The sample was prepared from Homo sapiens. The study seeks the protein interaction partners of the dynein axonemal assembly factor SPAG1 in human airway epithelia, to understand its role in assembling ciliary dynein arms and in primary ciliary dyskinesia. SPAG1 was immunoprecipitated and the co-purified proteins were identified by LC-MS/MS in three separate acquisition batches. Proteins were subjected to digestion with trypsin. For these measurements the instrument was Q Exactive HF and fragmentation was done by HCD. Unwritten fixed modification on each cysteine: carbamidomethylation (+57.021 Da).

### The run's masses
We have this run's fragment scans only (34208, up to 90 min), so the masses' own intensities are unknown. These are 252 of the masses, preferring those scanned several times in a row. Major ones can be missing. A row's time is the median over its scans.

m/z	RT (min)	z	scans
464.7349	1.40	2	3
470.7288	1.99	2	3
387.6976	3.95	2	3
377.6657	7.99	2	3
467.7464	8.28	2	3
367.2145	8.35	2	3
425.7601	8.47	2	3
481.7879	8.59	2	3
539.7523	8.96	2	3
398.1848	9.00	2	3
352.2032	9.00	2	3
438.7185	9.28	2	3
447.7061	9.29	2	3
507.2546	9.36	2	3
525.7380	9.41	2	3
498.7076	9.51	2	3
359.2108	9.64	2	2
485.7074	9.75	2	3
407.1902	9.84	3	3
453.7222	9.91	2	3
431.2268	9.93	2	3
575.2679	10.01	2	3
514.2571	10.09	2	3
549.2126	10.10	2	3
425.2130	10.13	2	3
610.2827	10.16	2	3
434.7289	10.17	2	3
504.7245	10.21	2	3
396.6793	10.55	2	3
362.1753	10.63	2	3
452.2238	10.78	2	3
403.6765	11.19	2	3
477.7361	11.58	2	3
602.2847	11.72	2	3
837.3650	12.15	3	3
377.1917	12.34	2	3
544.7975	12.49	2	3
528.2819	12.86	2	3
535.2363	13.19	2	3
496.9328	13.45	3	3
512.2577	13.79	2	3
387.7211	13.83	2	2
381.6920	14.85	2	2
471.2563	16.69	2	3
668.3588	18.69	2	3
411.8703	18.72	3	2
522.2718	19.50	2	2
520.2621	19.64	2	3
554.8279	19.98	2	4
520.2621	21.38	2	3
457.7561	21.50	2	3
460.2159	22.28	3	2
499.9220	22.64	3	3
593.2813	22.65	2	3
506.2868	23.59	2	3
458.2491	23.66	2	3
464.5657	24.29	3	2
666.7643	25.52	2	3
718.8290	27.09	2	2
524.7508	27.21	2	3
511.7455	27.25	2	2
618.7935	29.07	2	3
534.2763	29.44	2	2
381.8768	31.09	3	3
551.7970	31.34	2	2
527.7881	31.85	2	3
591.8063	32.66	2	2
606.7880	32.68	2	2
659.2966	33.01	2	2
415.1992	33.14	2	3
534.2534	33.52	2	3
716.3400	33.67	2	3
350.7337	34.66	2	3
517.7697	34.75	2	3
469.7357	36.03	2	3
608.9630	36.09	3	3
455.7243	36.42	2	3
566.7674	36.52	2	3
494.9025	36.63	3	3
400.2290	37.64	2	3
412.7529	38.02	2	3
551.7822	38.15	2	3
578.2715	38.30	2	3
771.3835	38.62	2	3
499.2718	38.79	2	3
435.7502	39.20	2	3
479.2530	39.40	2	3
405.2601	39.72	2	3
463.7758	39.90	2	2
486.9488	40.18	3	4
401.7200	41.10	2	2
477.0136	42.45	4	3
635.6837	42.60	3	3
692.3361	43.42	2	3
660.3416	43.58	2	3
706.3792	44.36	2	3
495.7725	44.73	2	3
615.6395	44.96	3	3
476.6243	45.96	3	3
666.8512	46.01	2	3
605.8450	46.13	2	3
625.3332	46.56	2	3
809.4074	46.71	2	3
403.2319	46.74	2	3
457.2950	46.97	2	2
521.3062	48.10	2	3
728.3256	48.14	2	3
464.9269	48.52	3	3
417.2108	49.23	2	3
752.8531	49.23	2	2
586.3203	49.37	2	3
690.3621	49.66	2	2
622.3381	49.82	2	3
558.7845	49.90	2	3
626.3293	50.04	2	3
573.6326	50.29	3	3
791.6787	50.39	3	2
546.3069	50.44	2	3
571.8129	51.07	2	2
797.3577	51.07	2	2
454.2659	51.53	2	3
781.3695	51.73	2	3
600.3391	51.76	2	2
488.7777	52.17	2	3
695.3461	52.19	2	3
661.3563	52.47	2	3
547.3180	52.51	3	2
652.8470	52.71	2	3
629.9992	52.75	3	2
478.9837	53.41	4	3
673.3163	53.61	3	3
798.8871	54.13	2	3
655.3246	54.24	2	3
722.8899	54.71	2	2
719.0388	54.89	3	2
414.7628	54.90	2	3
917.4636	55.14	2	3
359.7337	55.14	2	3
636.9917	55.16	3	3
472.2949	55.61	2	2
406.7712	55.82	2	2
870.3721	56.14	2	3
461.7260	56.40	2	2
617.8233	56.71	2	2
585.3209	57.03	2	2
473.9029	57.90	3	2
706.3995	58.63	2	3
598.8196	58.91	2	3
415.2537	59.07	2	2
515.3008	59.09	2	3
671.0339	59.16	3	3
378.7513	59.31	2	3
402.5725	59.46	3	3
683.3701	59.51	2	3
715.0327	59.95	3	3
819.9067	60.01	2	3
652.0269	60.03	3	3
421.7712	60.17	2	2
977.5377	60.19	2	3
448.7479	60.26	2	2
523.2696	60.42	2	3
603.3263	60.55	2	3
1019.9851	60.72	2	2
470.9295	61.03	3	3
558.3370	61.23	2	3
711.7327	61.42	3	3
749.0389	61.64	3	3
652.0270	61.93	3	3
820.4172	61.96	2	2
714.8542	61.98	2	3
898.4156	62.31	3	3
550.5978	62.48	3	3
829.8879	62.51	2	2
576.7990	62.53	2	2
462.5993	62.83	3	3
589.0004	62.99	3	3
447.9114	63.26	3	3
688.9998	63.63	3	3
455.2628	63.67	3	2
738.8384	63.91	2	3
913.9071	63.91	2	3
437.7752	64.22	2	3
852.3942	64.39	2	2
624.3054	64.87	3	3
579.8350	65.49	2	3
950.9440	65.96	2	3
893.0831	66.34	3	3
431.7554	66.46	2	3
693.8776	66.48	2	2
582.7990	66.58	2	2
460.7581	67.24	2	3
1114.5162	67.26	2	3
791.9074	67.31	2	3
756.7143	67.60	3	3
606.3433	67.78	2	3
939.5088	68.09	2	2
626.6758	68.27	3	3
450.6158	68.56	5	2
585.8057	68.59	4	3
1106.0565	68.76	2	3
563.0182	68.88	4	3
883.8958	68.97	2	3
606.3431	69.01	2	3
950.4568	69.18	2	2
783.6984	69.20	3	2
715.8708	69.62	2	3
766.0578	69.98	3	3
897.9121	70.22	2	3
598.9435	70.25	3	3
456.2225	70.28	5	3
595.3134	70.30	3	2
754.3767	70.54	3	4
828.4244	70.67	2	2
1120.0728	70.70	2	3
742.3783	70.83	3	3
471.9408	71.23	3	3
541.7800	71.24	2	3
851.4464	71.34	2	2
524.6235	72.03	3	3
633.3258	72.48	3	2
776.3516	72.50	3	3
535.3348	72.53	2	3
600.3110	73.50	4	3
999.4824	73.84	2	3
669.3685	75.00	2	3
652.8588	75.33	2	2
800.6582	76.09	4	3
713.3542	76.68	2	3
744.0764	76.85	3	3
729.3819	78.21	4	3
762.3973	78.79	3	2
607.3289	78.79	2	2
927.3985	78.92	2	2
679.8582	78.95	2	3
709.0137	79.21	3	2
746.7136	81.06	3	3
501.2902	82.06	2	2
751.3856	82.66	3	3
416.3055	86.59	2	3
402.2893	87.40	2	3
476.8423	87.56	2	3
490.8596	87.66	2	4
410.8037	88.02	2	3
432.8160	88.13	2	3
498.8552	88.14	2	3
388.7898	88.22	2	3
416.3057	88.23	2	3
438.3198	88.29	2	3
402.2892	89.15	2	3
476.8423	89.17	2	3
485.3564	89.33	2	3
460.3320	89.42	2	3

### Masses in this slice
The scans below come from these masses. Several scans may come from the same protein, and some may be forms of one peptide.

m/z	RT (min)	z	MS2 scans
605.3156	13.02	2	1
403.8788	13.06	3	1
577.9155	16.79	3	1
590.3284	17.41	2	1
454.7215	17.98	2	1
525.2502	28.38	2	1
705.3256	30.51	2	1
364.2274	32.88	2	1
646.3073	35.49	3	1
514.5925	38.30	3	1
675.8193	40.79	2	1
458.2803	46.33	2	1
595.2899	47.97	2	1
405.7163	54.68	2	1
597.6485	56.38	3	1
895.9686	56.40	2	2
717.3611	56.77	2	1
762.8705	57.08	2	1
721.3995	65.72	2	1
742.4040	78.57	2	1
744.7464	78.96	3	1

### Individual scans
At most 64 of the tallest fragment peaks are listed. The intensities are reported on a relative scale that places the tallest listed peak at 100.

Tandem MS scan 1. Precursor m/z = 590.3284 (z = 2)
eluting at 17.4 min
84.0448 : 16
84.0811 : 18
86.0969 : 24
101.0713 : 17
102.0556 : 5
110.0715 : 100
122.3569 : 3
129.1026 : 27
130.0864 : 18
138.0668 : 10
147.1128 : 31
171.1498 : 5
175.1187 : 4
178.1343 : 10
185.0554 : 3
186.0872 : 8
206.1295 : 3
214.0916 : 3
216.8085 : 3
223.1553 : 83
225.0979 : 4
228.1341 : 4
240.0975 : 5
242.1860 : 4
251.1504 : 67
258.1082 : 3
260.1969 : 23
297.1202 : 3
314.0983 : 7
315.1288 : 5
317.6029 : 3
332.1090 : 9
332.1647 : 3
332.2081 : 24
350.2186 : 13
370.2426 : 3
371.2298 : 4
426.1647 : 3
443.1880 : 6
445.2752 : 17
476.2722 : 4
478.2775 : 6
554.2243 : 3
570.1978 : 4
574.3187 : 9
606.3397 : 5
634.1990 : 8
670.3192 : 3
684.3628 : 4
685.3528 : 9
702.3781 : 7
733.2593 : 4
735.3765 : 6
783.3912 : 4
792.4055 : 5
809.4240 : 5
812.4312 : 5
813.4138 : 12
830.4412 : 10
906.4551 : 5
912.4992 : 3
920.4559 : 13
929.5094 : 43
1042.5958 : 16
Peak labels:
mz,ion
84.04,imm E-H2O
84.08,imm K-NH3
86.10,imm L/I
101.07,imm Q
102.06,imm E
110.07,imm H
129.10,y1-H2O
130.09,y1-NH3
147.11,y1
186.09,internal GQ
223.16,a2
228.13,internal VQ
240.10,internal QE-H2O
242.19,y2-H2O
251.15,b2
258.11,internal QE
260.20,y2
297.12,internal QEG-H2O
315.13,internal QEG
332.21,b3-H2O
350.22,b3
370.24,y3-H2O
371.23,y3-NH3
443.19,internal QQEG
445.28,y4
478.28,b4
574.32,y5
606.34,b5
684.36,y6-H2O
685.35,y6-NH3
702.38,y6
735.38,b6
792.41,b7
812.43,y7-H2O
813.41,y7-NH3
830.44,y7
920.46,b8
929.51,y8
1042.60,y9
Candidate peptides:
#1 HLVQQEGQLK 0.99

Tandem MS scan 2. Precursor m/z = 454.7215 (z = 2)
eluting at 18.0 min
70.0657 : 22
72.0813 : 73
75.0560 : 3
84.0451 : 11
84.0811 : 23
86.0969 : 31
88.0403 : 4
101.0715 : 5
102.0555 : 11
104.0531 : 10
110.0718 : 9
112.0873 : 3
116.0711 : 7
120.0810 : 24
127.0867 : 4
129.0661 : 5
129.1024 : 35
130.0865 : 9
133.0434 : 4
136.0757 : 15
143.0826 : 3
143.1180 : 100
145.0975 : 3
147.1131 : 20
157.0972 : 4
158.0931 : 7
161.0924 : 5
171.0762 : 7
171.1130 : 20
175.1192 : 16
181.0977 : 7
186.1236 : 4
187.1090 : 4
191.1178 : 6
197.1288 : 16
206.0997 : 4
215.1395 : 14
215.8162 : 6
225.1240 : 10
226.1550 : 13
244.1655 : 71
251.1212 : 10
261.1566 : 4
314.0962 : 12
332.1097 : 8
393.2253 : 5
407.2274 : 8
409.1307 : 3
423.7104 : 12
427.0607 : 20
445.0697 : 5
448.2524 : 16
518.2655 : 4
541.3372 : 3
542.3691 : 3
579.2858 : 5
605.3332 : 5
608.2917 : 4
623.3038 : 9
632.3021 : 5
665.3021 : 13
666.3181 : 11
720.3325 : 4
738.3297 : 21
Peak labels:
mz,ion
70.07,imm P
72.08,imm V
84.05,imm E-H2O
84.08,imm K-NH3
88.04,imm D
102.06,imm E
129.10,y1-H2O
130.09,y1-NH3
136.08,imm Y
143.12,a2
147.11,y1
171.11,b2
226.16,y2-H2O
244.17,y2
314.10,internal DSE-H2O
332.11,internal DSE
407.23,y3
518.27,y4-H2O
623.30,y5
738.33,y6
Candidate peptides:
#1 AVDSEYPK 0.99

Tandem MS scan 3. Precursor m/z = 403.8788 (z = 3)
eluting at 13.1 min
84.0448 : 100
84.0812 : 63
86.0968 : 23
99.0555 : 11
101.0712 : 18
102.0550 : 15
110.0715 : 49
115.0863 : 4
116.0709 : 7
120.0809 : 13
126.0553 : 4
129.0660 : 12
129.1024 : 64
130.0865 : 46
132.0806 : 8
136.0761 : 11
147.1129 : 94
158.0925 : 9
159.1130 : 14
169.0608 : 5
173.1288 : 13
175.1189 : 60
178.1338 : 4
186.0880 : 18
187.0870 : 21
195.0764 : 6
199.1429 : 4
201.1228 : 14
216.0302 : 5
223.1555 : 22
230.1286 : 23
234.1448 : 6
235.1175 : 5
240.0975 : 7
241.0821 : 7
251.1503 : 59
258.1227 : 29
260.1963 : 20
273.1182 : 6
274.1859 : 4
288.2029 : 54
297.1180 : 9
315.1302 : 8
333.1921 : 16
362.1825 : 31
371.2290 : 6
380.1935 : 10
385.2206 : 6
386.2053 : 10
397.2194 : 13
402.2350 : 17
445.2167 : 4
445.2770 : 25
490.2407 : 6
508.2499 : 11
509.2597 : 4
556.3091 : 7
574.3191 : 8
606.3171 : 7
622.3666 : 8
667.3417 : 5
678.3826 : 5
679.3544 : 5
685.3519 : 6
Peak labels:
mz,ion
84.04,imm E-H2O
84.08,imm K-NH3
86.10,imm L/I
101.07,imm Q
102.06,imm E
110.07,imm H
129.10,y1-H2O
130.09,y1-NH3
147.11,y1
223.16,a2
251.15,b2
260.20,y2
297.12,internal QEG-H2O
315.13,internal QEG
362.18,b3-H2O
371.23,y3-NH3
380.19,b3
445.28,y4
490.24,b4-H2O
508.25,b4
556.31,y5-H2O
574.32,y5
685.35,y6-NH3
Candidate peptides:
#1 HLEQQEGQLK 0.99

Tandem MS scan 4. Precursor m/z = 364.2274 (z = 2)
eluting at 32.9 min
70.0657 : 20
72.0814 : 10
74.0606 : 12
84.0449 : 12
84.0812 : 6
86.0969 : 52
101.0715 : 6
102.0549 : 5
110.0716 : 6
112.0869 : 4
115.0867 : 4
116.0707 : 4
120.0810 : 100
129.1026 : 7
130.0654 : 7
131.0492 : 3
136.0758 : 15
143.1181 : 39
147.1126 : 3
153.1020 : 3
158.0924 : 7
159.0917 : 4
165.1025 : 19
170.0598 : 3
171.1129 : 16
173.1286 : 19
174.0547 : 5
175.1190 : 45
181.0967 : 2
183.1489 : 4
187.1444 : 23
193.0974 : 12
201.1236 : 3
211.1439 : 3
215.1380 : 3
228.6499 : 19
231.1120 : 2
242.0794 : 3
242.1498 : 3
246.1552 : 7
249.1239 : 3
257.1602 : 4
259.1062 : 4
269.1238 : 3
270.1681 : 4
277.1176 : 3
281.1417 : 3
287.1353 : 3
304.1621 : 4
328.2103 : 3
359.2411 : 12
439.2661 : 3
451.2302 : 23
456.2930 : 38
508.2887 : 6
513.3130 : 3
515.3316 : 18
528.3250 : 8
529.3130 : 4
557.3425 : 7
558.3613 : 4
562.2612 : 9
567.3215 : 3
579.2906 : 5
Peak labels:
mz,ion
70.07,imm P
74.06,imm T
86.10,imm L/I
112.09,imm R-NH3
143.12,a2
153.10,b2-H2O
158.09,y1-NH3
171.11,b2
175.12,y1
228.65,y4 2+
246.16,y2
270.17,y5-H2O 2+
359.24,y3
439.27,y4-NH3
456.29,y4
557.34,y5
Candidate peptides:
#1 GLTPLAR 0.80

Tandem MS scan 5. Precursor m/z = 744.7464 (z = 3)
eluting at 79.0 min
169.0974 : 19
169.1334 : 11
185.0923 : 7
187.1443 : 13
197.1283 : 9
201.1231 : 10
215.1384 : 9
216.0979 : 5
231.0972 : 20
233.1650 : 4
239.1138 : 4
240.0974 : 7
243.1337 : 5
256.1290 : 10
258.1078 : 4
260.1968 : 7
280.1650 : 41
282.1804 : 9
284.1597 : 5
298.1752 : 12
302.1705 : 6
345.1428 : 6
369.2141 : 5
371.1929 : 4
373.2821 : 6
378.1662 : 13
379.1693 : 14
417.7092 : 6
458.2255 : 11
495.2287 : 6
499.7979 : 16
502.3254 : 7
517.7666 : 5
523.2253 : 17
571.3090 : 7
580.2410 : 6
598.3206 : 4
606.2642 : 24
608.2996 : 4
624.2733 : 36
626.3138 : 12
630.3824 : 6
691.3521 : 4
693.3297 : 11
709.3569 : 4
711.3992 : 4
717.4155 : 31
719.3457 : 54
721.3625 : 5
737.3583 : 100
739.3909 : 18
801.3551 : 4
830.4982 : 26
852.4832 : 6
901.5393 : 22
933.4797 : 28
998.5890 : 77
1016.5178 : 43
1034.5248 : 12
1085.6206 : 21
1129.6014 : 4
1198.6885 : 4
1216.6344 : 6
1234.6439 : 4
Peak labels:
mz,ion
169.10,internal PA
169.13,internal PV-CO
185.09,internal SP
187.14,y3 2+
197.13,internal PV
201.12,internal VT
215.14,internal TL
216.10,internal SQ
239.11,internal HT
240.10,b2-H2O
243.13,internal EL
256.13,internal SPA
258.11,b2
260.20,y2
280.17,internal PVT-H2O
282.18,internal PAL
284.16,internal TLS-H2O
298.18,internal PVT
302.17,internal TLS
345.14,internal SQE
369.21,internal LSPA
371.19,internal QEL
373.28,y3
417.71,b7 2+
458.23,internal LSQE
495.23,a4
499.80,y9 2+
502.33,y4
517.77,b9 2+
523.23,b4
606.26,b5-H2O
624.27,b5
626.31,internal PALSQE
630.38,y5
717.42,y6
719.35,b6-H2O
737.36,b6
830.50,y7
901.54,y8
933.48,b8
998.59,y9
1016.52,b9-H2O
1034.52,b9
1085.62,y10
1129.60,b10-H2O
1216.63,b11-H2O
1234.64,b11
Candidate peptides:
#1 [Acetyl]-SQQHTLPVTLSPALSQELLK 0.99

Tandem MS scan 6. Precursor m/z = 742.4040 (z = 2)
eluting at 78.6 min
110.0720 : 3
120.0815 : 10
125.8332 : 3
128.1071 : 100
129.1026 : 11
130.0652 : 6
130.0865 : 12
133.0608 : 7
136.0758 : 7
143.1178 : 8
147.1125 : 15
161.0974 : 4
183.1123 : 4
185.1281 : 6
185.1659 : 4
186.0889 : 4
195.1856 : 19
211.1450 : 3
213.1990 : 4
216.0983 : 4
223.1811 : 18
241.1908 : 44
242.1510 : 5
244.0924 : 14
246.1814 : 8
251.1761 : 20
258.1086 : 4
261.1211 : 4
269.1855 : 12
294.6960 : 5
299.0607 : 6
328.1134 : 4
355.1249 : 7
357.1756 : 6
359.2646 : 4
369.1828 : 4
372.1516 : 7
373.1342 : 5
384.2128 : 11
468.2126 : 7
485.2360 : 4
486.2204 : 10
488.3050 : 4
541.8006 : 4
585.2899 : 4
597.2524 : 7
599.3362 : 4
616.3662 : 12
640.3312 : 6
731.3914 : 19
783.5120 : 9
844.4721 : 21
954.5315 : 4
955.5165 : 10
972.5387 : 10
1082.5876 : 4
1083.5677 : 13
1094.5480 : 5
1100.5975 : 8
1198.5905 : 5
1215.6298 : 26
Peak labels:
mz,ion
128.11,a1
129.10,y1-H2O
130.09,y1-NH3
147.11,y1
216.10,internal DQ-CO
241.19,a2
242.15,internal QL
244.09,internal DQ
246.18,y2
251.18,b2-H2O
258.11,internal QE
269.19,b2
355.12,internal DQE-H2O
357.18,internal LDQ
359.26,y3
372.15,internal DQQ
373.13,internal DQE
384.21,b3
485.24,internal LDQQ
486.22,internal LDQE
488.31,y4
541.80,y9-H2O 2+
599.34,y5-NH3
616.37,y5
640.33,b5
731.39,y6
844.47,y7
954.53,y8-H2O
955.52,y8-NH3
972.54,y8
1082.59,y9-H2O
1083.57,y9-NH3
1100.60,y9
1198.59,y10-NH3
1215.63,y10
Candidate peptides:
#1 [Acetyl]-LLDQQLDQELVK 0.80

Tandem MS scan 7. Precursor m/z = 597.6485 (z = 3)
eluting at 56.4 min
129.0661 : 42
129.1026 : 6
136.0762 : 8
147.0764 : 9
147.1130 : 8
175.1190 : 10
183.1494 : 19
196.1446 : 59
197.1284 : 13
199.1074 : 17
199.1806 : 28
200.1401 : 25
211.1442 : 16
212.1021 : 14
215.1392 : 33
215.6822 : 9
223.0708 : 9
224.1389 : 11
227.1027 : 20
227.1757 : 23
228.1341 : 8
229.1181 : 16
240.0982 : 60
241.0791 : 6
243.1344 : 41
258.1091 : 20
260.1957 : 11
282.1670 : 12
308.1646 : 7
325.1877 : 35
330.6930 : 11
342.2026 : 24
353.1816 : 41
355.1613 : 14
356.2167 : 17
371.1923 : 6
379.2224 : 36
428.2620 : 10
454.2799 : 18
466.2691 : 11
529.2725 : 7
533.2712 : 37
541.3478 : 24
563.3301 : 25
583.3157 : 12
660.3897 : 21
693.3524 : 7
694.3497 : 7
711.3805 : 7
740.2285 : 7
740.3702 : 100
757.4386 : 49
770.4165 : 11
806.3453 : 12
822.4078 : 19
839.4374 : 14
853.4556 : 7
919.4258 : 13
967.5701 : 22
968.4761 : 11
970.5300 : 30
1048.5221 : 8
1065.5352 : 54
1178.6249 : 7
Peak labels:
mz,ion
129.10,y1-H2O
147.11,y1
240.10,b2-H2O
241.08,b2-NH3
258.11,b2
260.20,y2
353.18,b3-H2O
355.16,internal PEQ
356.22,internal LLE
371.19,b3
454.28,y4
466.27,b4-H2O
533.27,y9 2+
583.32,y5
694.35,y6-NH3
711.38,y6
822.41,y7-NH3
839.44,y7
968.48,y8
1065.54,y9
1178.62,y10
Candidate peptides:
#1 EQLLELPEQQEGHLK 0.99
Another precursor seems to contribute: IDIIPNPQER (2+), giving y1 175.12, b2 229.12, b3 342.20, y4 529.27, y6 740.37, y7 853.46

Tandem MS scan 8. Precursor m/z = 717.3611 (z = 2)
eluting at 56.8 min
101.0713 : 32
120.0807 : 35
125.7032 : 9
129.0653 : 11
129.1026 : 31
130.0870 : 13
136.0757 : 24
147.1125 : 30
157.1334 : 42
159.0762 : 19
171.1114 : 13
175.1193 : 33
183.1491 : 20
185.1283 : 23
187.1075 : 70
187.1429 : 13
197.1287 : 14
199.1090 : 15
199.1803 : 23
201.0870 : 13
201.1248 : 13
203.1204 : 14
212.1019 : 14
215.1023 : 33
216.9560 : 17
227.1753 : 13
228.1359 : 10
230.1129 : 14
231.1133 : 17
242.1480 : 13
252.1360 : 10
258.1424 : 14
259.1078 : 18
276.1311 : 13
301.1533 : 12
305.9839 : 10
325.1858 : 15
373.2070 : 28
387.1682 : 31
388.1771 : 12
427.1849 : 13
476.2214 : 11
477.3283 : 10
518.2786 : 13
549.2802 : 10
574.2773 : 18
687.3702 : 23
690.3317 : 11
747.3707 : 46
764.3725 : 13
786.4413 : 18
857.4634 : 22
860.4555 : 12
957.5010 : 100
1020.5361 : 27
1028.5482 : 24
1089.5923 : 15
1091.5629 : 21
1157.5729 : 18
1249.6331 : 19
Peak labels: nothing assigned
Candidate peptides: no confident match

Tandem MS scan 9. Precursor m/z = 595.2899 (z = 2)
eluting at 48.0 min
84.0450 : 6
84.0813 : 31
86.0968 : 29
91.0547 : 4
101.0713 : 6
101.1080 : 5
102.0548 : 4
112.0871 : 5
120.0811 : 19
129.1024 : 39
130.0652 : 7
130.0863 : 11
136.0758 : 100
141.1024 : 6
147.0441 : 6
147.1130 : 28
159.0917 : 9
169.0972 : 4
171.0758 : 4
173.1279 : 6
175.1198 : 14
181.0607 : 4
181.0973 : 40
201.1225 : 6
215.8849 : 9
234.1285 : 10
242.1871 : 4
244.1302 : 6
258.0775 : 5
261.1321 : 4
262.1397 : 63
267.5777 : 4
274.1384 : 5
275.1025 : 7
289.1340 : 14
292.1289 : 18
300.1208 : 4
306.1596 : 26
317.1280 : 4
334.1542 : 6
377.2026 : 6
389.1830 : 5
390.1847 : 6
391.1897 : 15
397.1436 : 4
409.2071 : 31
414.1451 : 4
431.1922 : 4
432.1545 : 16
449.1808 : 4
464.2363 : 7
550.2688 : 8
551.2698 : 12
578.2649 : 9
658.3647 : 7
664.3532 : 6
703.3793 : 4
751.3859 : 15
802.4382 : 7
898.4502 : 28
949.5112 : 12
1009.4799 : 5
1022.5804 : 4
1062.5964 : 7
Peak labels:
mz,ion
84.05,imm E-H2O
84.08,imm K-NH3
86.10,imm L/I
101.07,imm Q
101.11,imm K
102.05,imm E
120.08,imm F
129.10,y1-H2O
130.09,y1-NH3
136.08,imm Y
147.11,y1
275.10,b2-NH3
292.13,b2
377.20,y3
464.24,y4
551.27,y5
664.35,y6
751.39,y7
898.45,y8
1009.48,y9-NH3
Candidate peptides:
#1 YQFSLSSTEK 0.99
Another precursor seems to contribute: KLFVQDLATR (2+), giving y1 175.12, b2 242.19, y6 703.38, y7 802.44, y8 949.51, y9 1062.60

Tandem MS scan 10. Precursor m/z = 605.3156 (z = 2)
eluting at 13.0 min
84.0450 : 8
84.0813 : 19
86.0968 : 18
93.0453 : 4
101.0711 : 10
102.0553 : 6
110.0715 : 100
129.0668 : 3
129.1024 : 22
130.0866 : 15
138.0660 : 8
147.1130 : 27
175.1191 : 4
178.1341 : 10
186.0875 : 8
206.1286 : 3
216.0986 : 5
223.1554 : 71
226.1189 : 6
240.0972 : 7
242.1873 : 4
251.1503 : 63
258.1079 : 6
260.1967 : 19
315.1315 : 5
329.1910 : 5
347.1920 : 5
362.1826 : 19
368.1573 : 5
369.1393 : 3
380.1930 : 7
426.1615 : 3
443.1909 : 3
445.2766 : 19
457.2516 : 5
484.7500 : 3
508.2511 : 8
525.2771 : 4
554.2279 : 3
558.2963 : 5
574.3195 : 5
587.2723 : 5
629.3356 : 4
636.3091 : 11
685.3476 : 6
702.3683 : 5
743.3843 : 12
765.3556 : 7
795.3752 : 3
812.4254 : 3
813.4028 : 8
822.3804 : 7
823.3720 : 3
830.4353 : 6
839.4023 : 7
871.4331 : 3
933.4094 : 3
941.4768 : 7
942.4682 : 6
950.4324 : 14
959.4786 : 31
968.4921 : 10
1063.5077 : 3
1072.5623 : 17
The same neutral mass as scan 3, at another charge and at about the same time. The peaks in common include scan 3's b2, b3, b4, y1, y2, y4 and y5.
Peak labels:
mz,ion
84.05,imm E-H2O
84.08,imm K-NH3
86.10,imm L/I
101.07,imm Q
102.06,imm E
110.07,imm H
129.10,y1-H2O
130.09,y1-NH3
147.11,y1
186.09,internal GQ
223.16,a2
240.10,internal EQ-H2O
242.19,y2-H2O
251.15,b2
258.11,internal EQ
260.20,y2
315.13,internal QEG
362.18,b3-H2O
380.19,b3
443.19,internal QQEG
445.28,y4
508.25,b4
574.32,y5
636.31,b5
685.35,y6-NH3
765.36,b6
812.43,y7-H2O
813.40,y7-NH3
822.38,b7
830.44,y7
933.41,b8-NH3
941.48,y8-H2O
950.43,b8
959.48,y8
1063.51,b9
1072.56,y9
Candidate peptides:
#1 HLEQQEGQLK 0.99
Another precursor seems to contribute: NEPQNATGAPGR (2+), giving y1 175.12, y3 329.19, y5 457.25, y6 558.30, y7 629.34, y8 743.38, y9 871.43, y10 968.49

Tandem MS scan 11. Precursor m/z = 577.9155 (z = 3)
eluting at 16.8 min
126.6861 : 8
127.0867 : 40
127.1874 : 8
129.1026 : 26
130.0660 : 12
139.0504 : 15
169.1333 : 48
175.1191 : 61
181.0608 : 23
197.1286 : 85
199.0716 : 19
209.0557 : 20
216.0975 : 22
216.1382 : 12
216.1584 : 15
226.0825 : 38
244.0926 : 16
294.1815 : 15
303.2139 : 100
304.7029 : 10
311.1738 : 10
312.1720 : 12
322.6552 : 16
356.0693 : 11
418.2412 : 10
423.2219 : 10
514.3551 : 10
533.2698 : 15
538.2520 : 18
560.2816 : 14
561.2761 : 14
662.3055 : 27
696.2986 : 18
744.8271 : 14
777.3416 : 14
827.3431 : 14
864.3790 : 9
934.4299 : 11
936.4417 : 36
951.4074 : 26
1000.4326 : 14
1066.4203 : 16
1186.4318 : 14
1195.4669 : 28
Peak labels:
mz,ion
169.13,internal PV-CO
175.12,y1
197.13,internal PV
216.10,a2
226.08,b2-H2O
244.09,b2
294.18,internal PPV
303.21,y2
322.66,y5-H2O 2+
418.24,y3
423.22,internal PPVE
533.27,y4
538.25,internal PPVED
662.31,y5
696.30,y12 2+
744.83,y13 2+
777.34,y6
864.38,y7
951.41,y8
1066.42,y9
1195.47,y10
Candidate peptides:
#1 ENPPVEDSSDEDDKR 0.99

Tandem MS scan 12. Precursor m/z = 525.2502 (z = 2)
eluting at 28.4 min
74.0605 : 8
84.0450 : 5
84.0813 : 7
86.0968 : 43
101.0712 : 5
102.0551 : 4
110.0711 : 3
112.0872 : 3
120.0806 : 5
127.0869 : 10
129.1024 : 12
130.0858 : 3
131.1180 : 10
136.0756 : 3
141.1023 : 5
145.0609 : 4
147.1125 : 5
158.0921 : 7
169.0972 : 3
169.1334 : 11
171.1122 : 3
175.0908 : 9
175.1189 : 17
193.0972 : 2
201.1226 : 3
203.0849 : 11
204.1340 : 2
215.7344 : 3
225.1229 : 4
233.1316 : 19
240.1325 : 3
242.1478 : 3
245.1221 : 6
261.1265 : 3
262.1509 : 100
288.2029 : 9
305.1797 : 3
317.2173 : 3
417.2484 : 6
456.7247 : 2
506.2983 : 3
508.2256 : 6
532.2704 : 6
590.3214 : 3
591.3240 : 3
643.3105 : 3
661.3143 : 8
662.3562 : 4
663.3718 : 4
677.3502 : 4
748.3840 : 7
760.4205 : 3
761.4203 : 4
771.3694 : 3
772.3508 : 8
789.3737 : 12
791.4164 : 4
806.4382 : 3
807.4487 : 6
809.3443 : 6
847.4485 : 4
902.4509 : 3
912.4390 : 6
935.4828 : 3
Peak labels:
mz,ion
84.05,imm E-H2O
86.10,imm L/I
101.07,imm Q
102.06,imm E
112.09,imm R-NH3
158.09,y1-NH3
175.12,y1
233.13,a2
261.13,b2
288.20,y2
417.25,y3
532.27,y4
643.31,y5-H2O
661.31,y5
771.37,y6-H2O
772.35,y6-NH3
789.37,y6
902.45,y7
Candidate peptides:
#1 M[Oxidation]LQEDELR 0.99

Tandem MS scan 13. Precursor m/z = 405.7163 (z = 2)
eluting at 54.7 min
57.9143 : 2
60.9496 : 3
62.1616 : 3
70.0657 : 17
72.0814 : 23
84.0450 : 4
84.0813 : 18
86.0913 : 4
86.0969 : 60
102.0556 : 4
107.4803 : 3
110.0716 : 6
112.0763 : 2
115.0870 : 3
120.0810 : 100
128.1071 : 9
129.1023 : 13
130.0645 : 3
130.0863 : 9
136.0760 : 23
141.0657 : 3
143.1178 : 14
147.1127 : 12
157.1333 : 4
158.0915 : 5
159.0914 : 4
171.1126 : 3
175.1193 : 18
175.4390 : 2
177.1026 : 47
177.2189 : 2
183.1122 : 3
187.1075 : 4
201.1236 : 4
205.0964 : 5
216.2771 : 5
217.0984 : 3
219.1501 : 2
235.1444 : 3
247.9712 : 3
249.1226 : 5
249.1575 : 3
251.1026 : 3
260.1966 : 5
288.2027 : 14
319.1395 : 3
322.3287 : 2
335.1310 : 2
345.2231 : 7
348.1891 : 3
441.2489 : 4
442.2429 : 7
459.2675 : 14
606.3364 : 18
Peak labels:
mz,ion
86.10,imm L/I
120.08,imm F
143.12,internal GL-CO
158.09,y1-NH3
171.11,internal GL
175.12,y1
177.10,a2
205.10,b2
288.20,y2
319.14,internal FNG
345.22,y3
442.24,y4-NH3
459.27,y4
606.34,y5
Candidate peptides:
#1 GFFNGLR 0.98

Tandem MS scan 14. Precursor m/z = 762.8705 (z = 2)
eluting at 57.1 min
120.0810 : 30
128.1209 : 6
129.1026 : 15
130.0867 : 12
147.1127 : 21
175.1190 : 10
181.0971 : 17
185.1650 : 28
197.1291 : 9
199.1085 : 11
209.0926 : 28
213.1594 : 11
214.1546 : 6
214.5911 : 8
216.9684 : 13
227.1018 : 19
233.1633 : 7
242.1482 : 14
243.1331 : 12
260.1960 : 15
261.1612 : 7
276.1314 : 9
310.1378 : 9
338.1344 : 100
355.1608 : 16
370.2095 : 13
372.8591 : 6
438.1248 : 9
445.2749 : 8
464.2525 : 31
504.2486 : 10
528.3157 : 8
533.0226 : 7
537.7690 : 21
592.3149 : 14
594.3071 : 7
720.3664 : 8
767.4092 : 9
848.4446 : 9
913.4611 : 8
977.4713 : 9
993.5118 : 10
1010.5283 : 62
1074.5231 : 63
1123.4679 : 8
Peak labels:
mz,ion
129.10,y1-H2O
130.09,y1-NH3
147.11,y1
181.10,a2
199.11,internal PE-CO
209.09,b2
214.15,internal QL-CO
227.10,internal PE
242.15,internal QL
243.13,internal EL
260.20,y2
310.14,a3
338.13,b3
355.16,internal PEQ
445.27,y4
528.32,y5-CH4SO
537.77,y9 2+
592.31,y5
594.31,y10 2+
720.37,y6
848.44,y7
977.47,y8
1010.53,y9-CH4SO
1074.52,y9
Candidate peptides:
#1 [Gln->pyro-Glu]-QPELPEQQM[Oxidation]GQLK 0.99

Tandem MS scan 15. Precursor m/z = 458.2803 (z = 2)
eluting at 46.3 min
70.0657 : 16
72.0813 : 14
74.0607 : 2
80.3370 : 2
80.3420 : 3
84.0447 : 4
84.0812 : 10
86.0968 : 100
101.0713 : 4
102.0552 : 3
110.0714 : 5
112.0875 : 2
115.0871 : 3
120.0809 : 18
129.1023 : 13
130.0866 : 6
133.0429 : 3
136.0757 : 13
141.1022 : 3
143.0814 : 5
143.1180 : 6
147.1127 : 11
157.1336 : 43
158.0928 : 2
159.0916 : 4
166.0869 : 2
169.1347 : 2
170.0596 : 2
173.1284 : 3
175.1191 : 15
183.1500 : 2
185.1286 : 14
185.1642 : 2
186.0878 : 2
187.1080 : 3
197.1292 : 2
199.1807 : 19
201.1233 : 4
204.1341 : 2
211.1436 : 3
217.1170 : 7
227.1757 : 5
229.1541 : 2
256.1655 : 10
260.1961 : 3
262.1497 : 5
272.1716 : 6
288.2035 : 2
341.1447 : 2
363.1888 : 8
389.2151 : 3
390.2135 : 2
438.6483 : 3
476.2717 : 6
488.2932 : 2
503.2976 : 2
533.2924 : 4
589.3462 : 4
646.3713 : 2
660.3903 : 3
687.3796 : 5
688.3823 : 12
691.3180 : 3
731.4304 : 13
Peak labels:
mz,ion
84.04,imm E-H2O
84.08,imm K-NH3
86.10,imm L/I
102.06,imm E
115.09,internal AA-CO
129.10,y1-H2O
130.09,y1-NH3
143.08,internal AA
147.11,y1
157.13,a2
173.13,internal IS-CO
185.13,b2
199.18,internal LI-CO
201.12,internal IS
227.18,internal LI
256.17,b3
363.19,y3
476.27,y4
660.39,y6
731.43,y7
Candidate peptides:
#1 AIAALISEK 0.99

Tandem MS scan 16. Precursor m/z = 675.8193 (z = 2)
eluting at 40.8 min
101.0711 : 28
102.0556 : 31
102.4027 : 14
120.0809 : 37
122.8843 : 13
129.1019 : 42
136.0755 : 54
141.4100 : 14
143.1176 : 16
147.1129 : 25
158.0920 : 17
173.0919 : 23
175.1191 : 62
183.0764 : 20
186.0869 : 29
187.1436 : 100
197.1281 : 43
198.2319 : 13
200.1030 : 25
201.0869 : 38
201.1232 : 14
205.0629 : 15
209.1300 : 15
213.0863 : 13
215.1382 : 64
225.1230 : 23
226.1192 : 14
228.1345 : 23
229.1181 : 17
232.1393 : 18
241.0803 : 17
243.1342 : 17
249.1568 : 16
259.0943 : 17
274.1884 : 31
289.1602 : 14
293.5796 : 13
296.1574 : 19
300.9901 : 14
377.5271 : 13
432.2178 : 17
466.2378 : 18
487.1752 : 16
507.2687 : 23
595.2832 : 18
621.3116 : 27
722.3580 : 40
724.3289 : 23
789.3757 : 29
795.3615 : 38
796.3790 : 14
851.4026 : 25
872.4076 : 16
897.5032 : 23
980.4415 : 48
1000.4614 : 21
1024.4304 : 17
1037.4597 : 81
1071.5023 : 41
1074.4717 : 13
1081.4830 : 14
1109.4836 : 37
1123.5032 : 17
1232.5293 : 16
Peak labels:
mz,ion
101.07,imm Q
102.06,a1
120.08,imm F
158.09,y1-NH3
173.09,a2
175.12,y1
183.08,b2-H2O
201.09,b2
228.13,internal LGG
232.14,y2
296.16,b3-H2O
466.24,y4
595.28,y5
724.33,y6
795.36,y7
980.44,y9
1037.46,y10
Candidate peptides:
#1 EALGGQAEEFSGR 0.99
Another precursor seems to contribute: ELEEETNAFNR (2+), giving b2 243.13, y2 289.16, y4 507.27, y5 621.31, y6 722.36, y7 851.40, y9 1109.48

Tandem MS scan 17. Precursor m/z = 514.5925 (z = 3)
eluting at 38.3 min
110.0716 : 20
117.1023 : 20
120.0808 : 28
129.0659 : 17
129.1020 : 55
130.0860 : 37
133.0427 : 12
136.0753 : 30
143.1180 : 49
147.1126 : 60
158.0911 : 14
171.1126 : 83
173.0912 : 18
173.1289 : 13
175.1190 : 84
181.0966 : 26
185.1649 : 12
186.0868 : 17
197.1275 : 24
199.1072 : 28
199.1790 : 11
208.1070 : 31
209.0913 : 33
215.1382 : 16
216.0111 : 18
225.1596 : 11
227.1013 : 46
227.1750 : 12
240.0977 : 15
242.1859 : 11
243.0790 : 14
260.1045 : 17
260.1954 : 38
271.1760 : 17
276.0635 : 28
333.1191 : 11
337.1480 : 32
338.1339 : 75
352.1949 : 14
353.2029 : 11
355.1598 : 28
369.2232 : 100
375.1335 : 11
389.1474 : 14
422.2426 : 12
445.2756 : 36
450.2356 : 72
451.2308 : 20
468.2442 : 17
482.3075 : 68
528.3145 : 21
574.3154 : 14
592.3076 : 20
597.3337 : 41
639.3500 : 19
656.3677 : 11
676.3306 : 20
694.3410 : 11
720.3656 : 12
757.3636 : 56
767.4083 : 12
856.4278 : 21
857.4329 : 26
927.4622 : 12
Relative to scan 14, the neutral mass is about 17.03 Da heavier. Recurring here: that scan's y1, y2, y4, y5 and y6. Shifted by that mass: scan 14's b3 to 355.16.
Peak labels:
mz,ion
129.10,y1-H2O
130.09,y1-NH3
147.11,y1
208.11,b2-H2O
209.09,b2-NH3
242.19,y2-H2O
260.20,y2
333.12,internal QM[Oxidation]G
337.15,b3-H2O
338.13,b3-NH3
355.16,b3
445.28,y4
450.24,b4-H2O
468.24,b4
528.31,y5-CH4SO
592.31,y5
656.37,y6-CH4SO
676.33,b6-H2O
694.34,b6
720.37,y6
Candidate peptides:
#1 QPELPEQQM[Oxidation]GQLK 0.99

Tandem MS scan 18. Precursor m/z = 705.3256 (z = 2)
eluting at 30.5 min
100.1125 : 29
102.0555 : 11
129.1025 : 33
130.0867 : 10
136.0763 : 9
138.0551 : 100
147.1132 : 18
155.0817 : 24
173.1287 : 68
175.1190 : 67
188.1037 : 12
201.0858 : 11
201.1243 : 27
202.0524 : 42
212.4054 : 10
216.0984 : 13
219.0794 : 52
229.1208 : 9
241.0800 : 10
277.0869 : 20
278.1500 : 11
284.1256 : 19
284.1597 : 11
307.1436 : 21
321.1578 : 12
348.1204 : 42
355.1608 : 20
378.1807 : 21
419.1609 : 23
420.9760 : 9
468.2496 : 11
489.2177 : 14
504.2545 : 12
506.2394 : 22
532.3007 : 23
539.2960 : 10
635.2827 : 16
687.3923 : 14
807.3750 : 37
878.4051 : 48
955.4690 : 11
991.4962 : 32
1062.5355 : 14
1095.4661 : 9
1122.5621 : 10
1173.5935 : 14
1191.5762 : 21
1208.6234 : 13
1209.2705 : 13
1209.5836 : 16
Peak labels:
mz,ion
102.06,imm E
129.10,y1-H2O
130.09,y1-NH3
147.11,y1
155.08,b2-CH4SO
219.08,b2
284.13,b3-CH4SO
307.14,y2
348.12,b3
355.16,b4-CH4SO
378.18,y3
419.16,b4
468.25,b5-CH4SO
489.22,y4-NH3
506.24,y4
635.28,y5
807.38,y7
878.41,y8
991.50,y9
1062.54,y10
1191.58,y11
Candidate peptides:
#1 AM[Oxidation]EALATAEQACK 0.99

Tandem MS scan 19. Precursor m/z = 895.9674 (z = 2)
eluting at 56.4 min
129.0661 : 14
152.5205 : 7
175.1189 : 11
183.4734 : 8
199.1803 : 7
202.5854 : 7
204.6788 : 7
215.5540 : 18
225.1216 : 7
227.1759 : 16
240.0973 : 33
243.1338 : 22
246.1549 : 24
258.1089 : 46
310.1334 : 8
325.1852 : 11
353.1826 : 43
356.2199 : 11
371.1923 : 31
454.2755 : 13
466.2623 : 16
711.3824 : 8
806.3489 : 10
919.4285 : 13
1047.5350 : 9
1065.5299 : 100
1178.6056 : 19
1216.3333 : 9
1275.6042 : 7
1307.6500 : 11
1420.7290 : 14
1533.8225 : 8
Same neutral mass as scan 7, in a different charge state and at about the same time. Recurring here: that scan's b2, b3, y4, y6, y9 and y10.
Peak labels:
mz,ion
199.18,internal LL-CO
225.12,internal LE-H2O
227.18,internal LL
240.10,b2-H2O
243.13,internal LE
258.11,b2
353.18,b3-H2O
356.22,internal LLE
371.19,b3
454.28,y4
466.26,b4-H2O
711.38,y6
1047.54,y9-H2O
1065.53,y9
1178.61,y10
1307.65,y11
1420.73,y12
1533.82,y13
Candidate peptides:
#1 EQLLELPEQQEGHLK 0.99

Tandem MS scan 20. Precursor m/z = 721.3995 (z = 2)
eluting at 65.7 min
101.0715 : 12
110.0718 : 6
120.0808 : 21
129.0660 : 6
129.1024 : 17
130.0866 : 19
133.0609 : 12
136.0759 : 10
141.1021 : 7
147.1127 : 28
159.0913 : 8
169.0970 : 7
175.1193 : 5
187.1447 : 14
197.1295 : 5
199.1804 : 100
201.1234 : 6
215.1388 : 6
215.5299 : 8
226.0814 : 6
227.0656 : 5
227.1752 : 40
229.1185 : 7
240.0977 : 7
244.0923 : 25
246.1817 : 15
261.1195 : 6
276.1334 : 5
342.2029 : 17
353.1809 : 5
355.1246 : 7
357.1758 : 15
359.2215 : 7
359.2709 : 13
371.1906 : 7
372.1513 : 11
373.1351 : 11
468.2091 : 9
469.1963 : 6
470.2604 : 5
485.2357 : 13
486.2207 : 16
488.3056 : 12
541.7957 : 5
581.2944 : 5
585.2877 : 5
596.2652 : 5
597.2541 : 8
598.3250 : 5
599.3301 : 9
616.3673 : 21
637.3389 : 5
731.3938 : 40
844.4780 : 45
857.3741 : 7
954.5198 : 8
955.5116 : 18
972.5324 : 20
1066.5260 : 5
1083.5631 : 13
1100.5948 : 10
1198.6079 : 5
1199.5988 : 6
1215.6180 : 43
Peak labels:
mz,ion
101.07,imm Q
129.10,y1-H2O
130.09,y1-NH3
147.11,y1
199.18,a2
201.12,internal LD-CO
227.18,b2
229.12,internal LD
244.09,internal DQ
246.18,y2
342.20,b3
353.18,internal QEL-H2O
355.12,internal DQE-H2O
357.18,internal LDQ
371.19,internal QEL
372.15,internal DQQ
373.14,internal DQE
470.26,b4
485.24,internal LDQQ
486.22,internal LDQE
488.31,y4
541.80,y9-H2O 2+
581.29,b5-NH3
598.33,b5
616.37,y5
731.39,y6
844.48,y7
954.52,y8-H2O
955.51,y8-NH3
972.53,y8
1083.56,y9-NH3
1100.59,y9
1215.62,y10
Candidate peptides:
#1 LLDQQLDQELVK 0.99

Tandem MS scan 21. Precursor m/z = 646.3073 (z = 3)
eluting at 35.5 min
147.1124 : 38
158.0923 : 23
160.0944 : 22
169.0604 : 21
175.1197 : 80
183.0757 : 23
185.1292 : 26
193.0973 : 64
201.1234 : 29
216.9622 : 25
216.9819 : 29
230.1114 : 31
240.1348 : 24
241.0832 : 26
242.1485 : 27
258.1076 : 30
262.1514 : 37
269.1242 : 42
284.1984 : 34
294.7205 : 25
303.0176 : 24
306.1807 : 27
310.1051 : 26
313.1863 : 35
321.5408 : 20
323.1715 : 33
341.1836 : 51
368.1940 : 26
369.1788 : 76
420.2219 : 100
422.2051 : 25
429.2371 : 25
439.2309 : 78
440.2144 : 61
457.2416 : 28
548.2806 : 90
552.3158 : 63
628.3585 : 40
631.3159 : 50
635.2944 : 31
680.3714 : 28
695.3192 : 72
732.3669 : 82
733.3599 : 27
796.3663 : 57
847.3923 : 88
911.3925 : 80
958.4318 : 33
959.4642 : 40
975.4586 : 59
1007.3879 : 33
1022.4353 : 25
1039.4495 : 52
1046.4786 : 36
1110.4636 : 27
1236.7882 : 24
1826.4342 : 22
Peak labels:
mz,ion
158.09,a2
169.06,b2-NH3
175.12,y1
185.13,internal AL
201.12,internal TV
242.15,internal LQ
258.11,internal QE
262.15,y2
269.12,b3-H2O
284.20,internal VAL
313.19,internal ALQ
368.19,b4-H2O
369.18,b4-NH3
420.22,y4
439.23,b5-H2O
440.21,b5-NH3
457.24,b5
548.28,y5
552.32,b6-H2O
631.32,y6-CH4SO
680.37,b7-H2O
695.32,y6
732.37,y7-CH4SO
796.37,y7
847.39,y8-CH4SO
911.39,y8
975.46,y9-CH4SO
1022.44,y9-NH3
1039.45,y9
Candidate peptides:
#1 QGTVALQEAQDTM[Oxidation]QGTSR 0.99

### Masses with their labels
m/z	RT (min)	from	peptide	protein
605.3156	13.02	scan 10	HLEQQEGQLK	IVL
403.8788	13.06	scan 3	HLEQQEGQLK	IVL
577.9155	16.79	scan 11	ENPPVEDSSDEDDKR	STT3B
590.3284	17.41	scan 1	HLVQQEGQLK	IVL
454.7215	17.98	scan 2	AVDSEYPK	MMP14
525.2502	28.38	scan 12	M[Oxidation]LQEDELR	ARF5
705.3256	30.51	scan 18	AM[Oxidation]EALATAEQACK	RRBP1
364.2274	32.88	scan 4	GLTPLAR (uncertain)	ACAT2, if the peptide is right
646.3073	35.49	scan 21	QGTVALQEAQDTM[Oxidation]QGTSR	LAMB3
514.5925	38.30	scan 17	QPELPEQQM[Oxidation]GQLK	IVL
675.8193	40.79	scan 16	EALGGQAEEFSGR	CYP2S1
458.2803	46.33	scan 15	AIAALISEK	DNAJC10
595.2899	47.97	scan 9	YQFSLSSTEK	ERAP1
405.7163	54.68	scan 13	GFFNGLR	DHRS7
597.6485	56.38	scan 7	EQLLELPEQQEGHLK	IVL
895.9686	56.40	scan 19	EQLLELPEQQEGHLK	IVL
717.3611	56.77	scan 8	unlabelled	-
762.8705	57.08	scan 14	[Gln->pyro-Glu]-QPELPEQQM[Oxidation]GQLK	IVL
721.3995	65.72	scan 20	LLDQQLDQELVK	IVL
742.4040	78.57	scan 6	[Acetyl]-LLDQQLDQELVK (uncertain)	IVL, if the peptide is right
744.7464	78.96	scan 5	[Acetyl]-SQQHTLPVTLSPALSQELLK	IVL

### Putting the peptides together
- Scans 1, 3, 5, 7, 10, 14, 17, 19 and 20: 6 peptides of Involucrin (IVL, P07476). These scans cover residues 2-21, 129-140, 150-174, 302-314 and 395-404 of its 585 residues. Scan 6 may belong here too.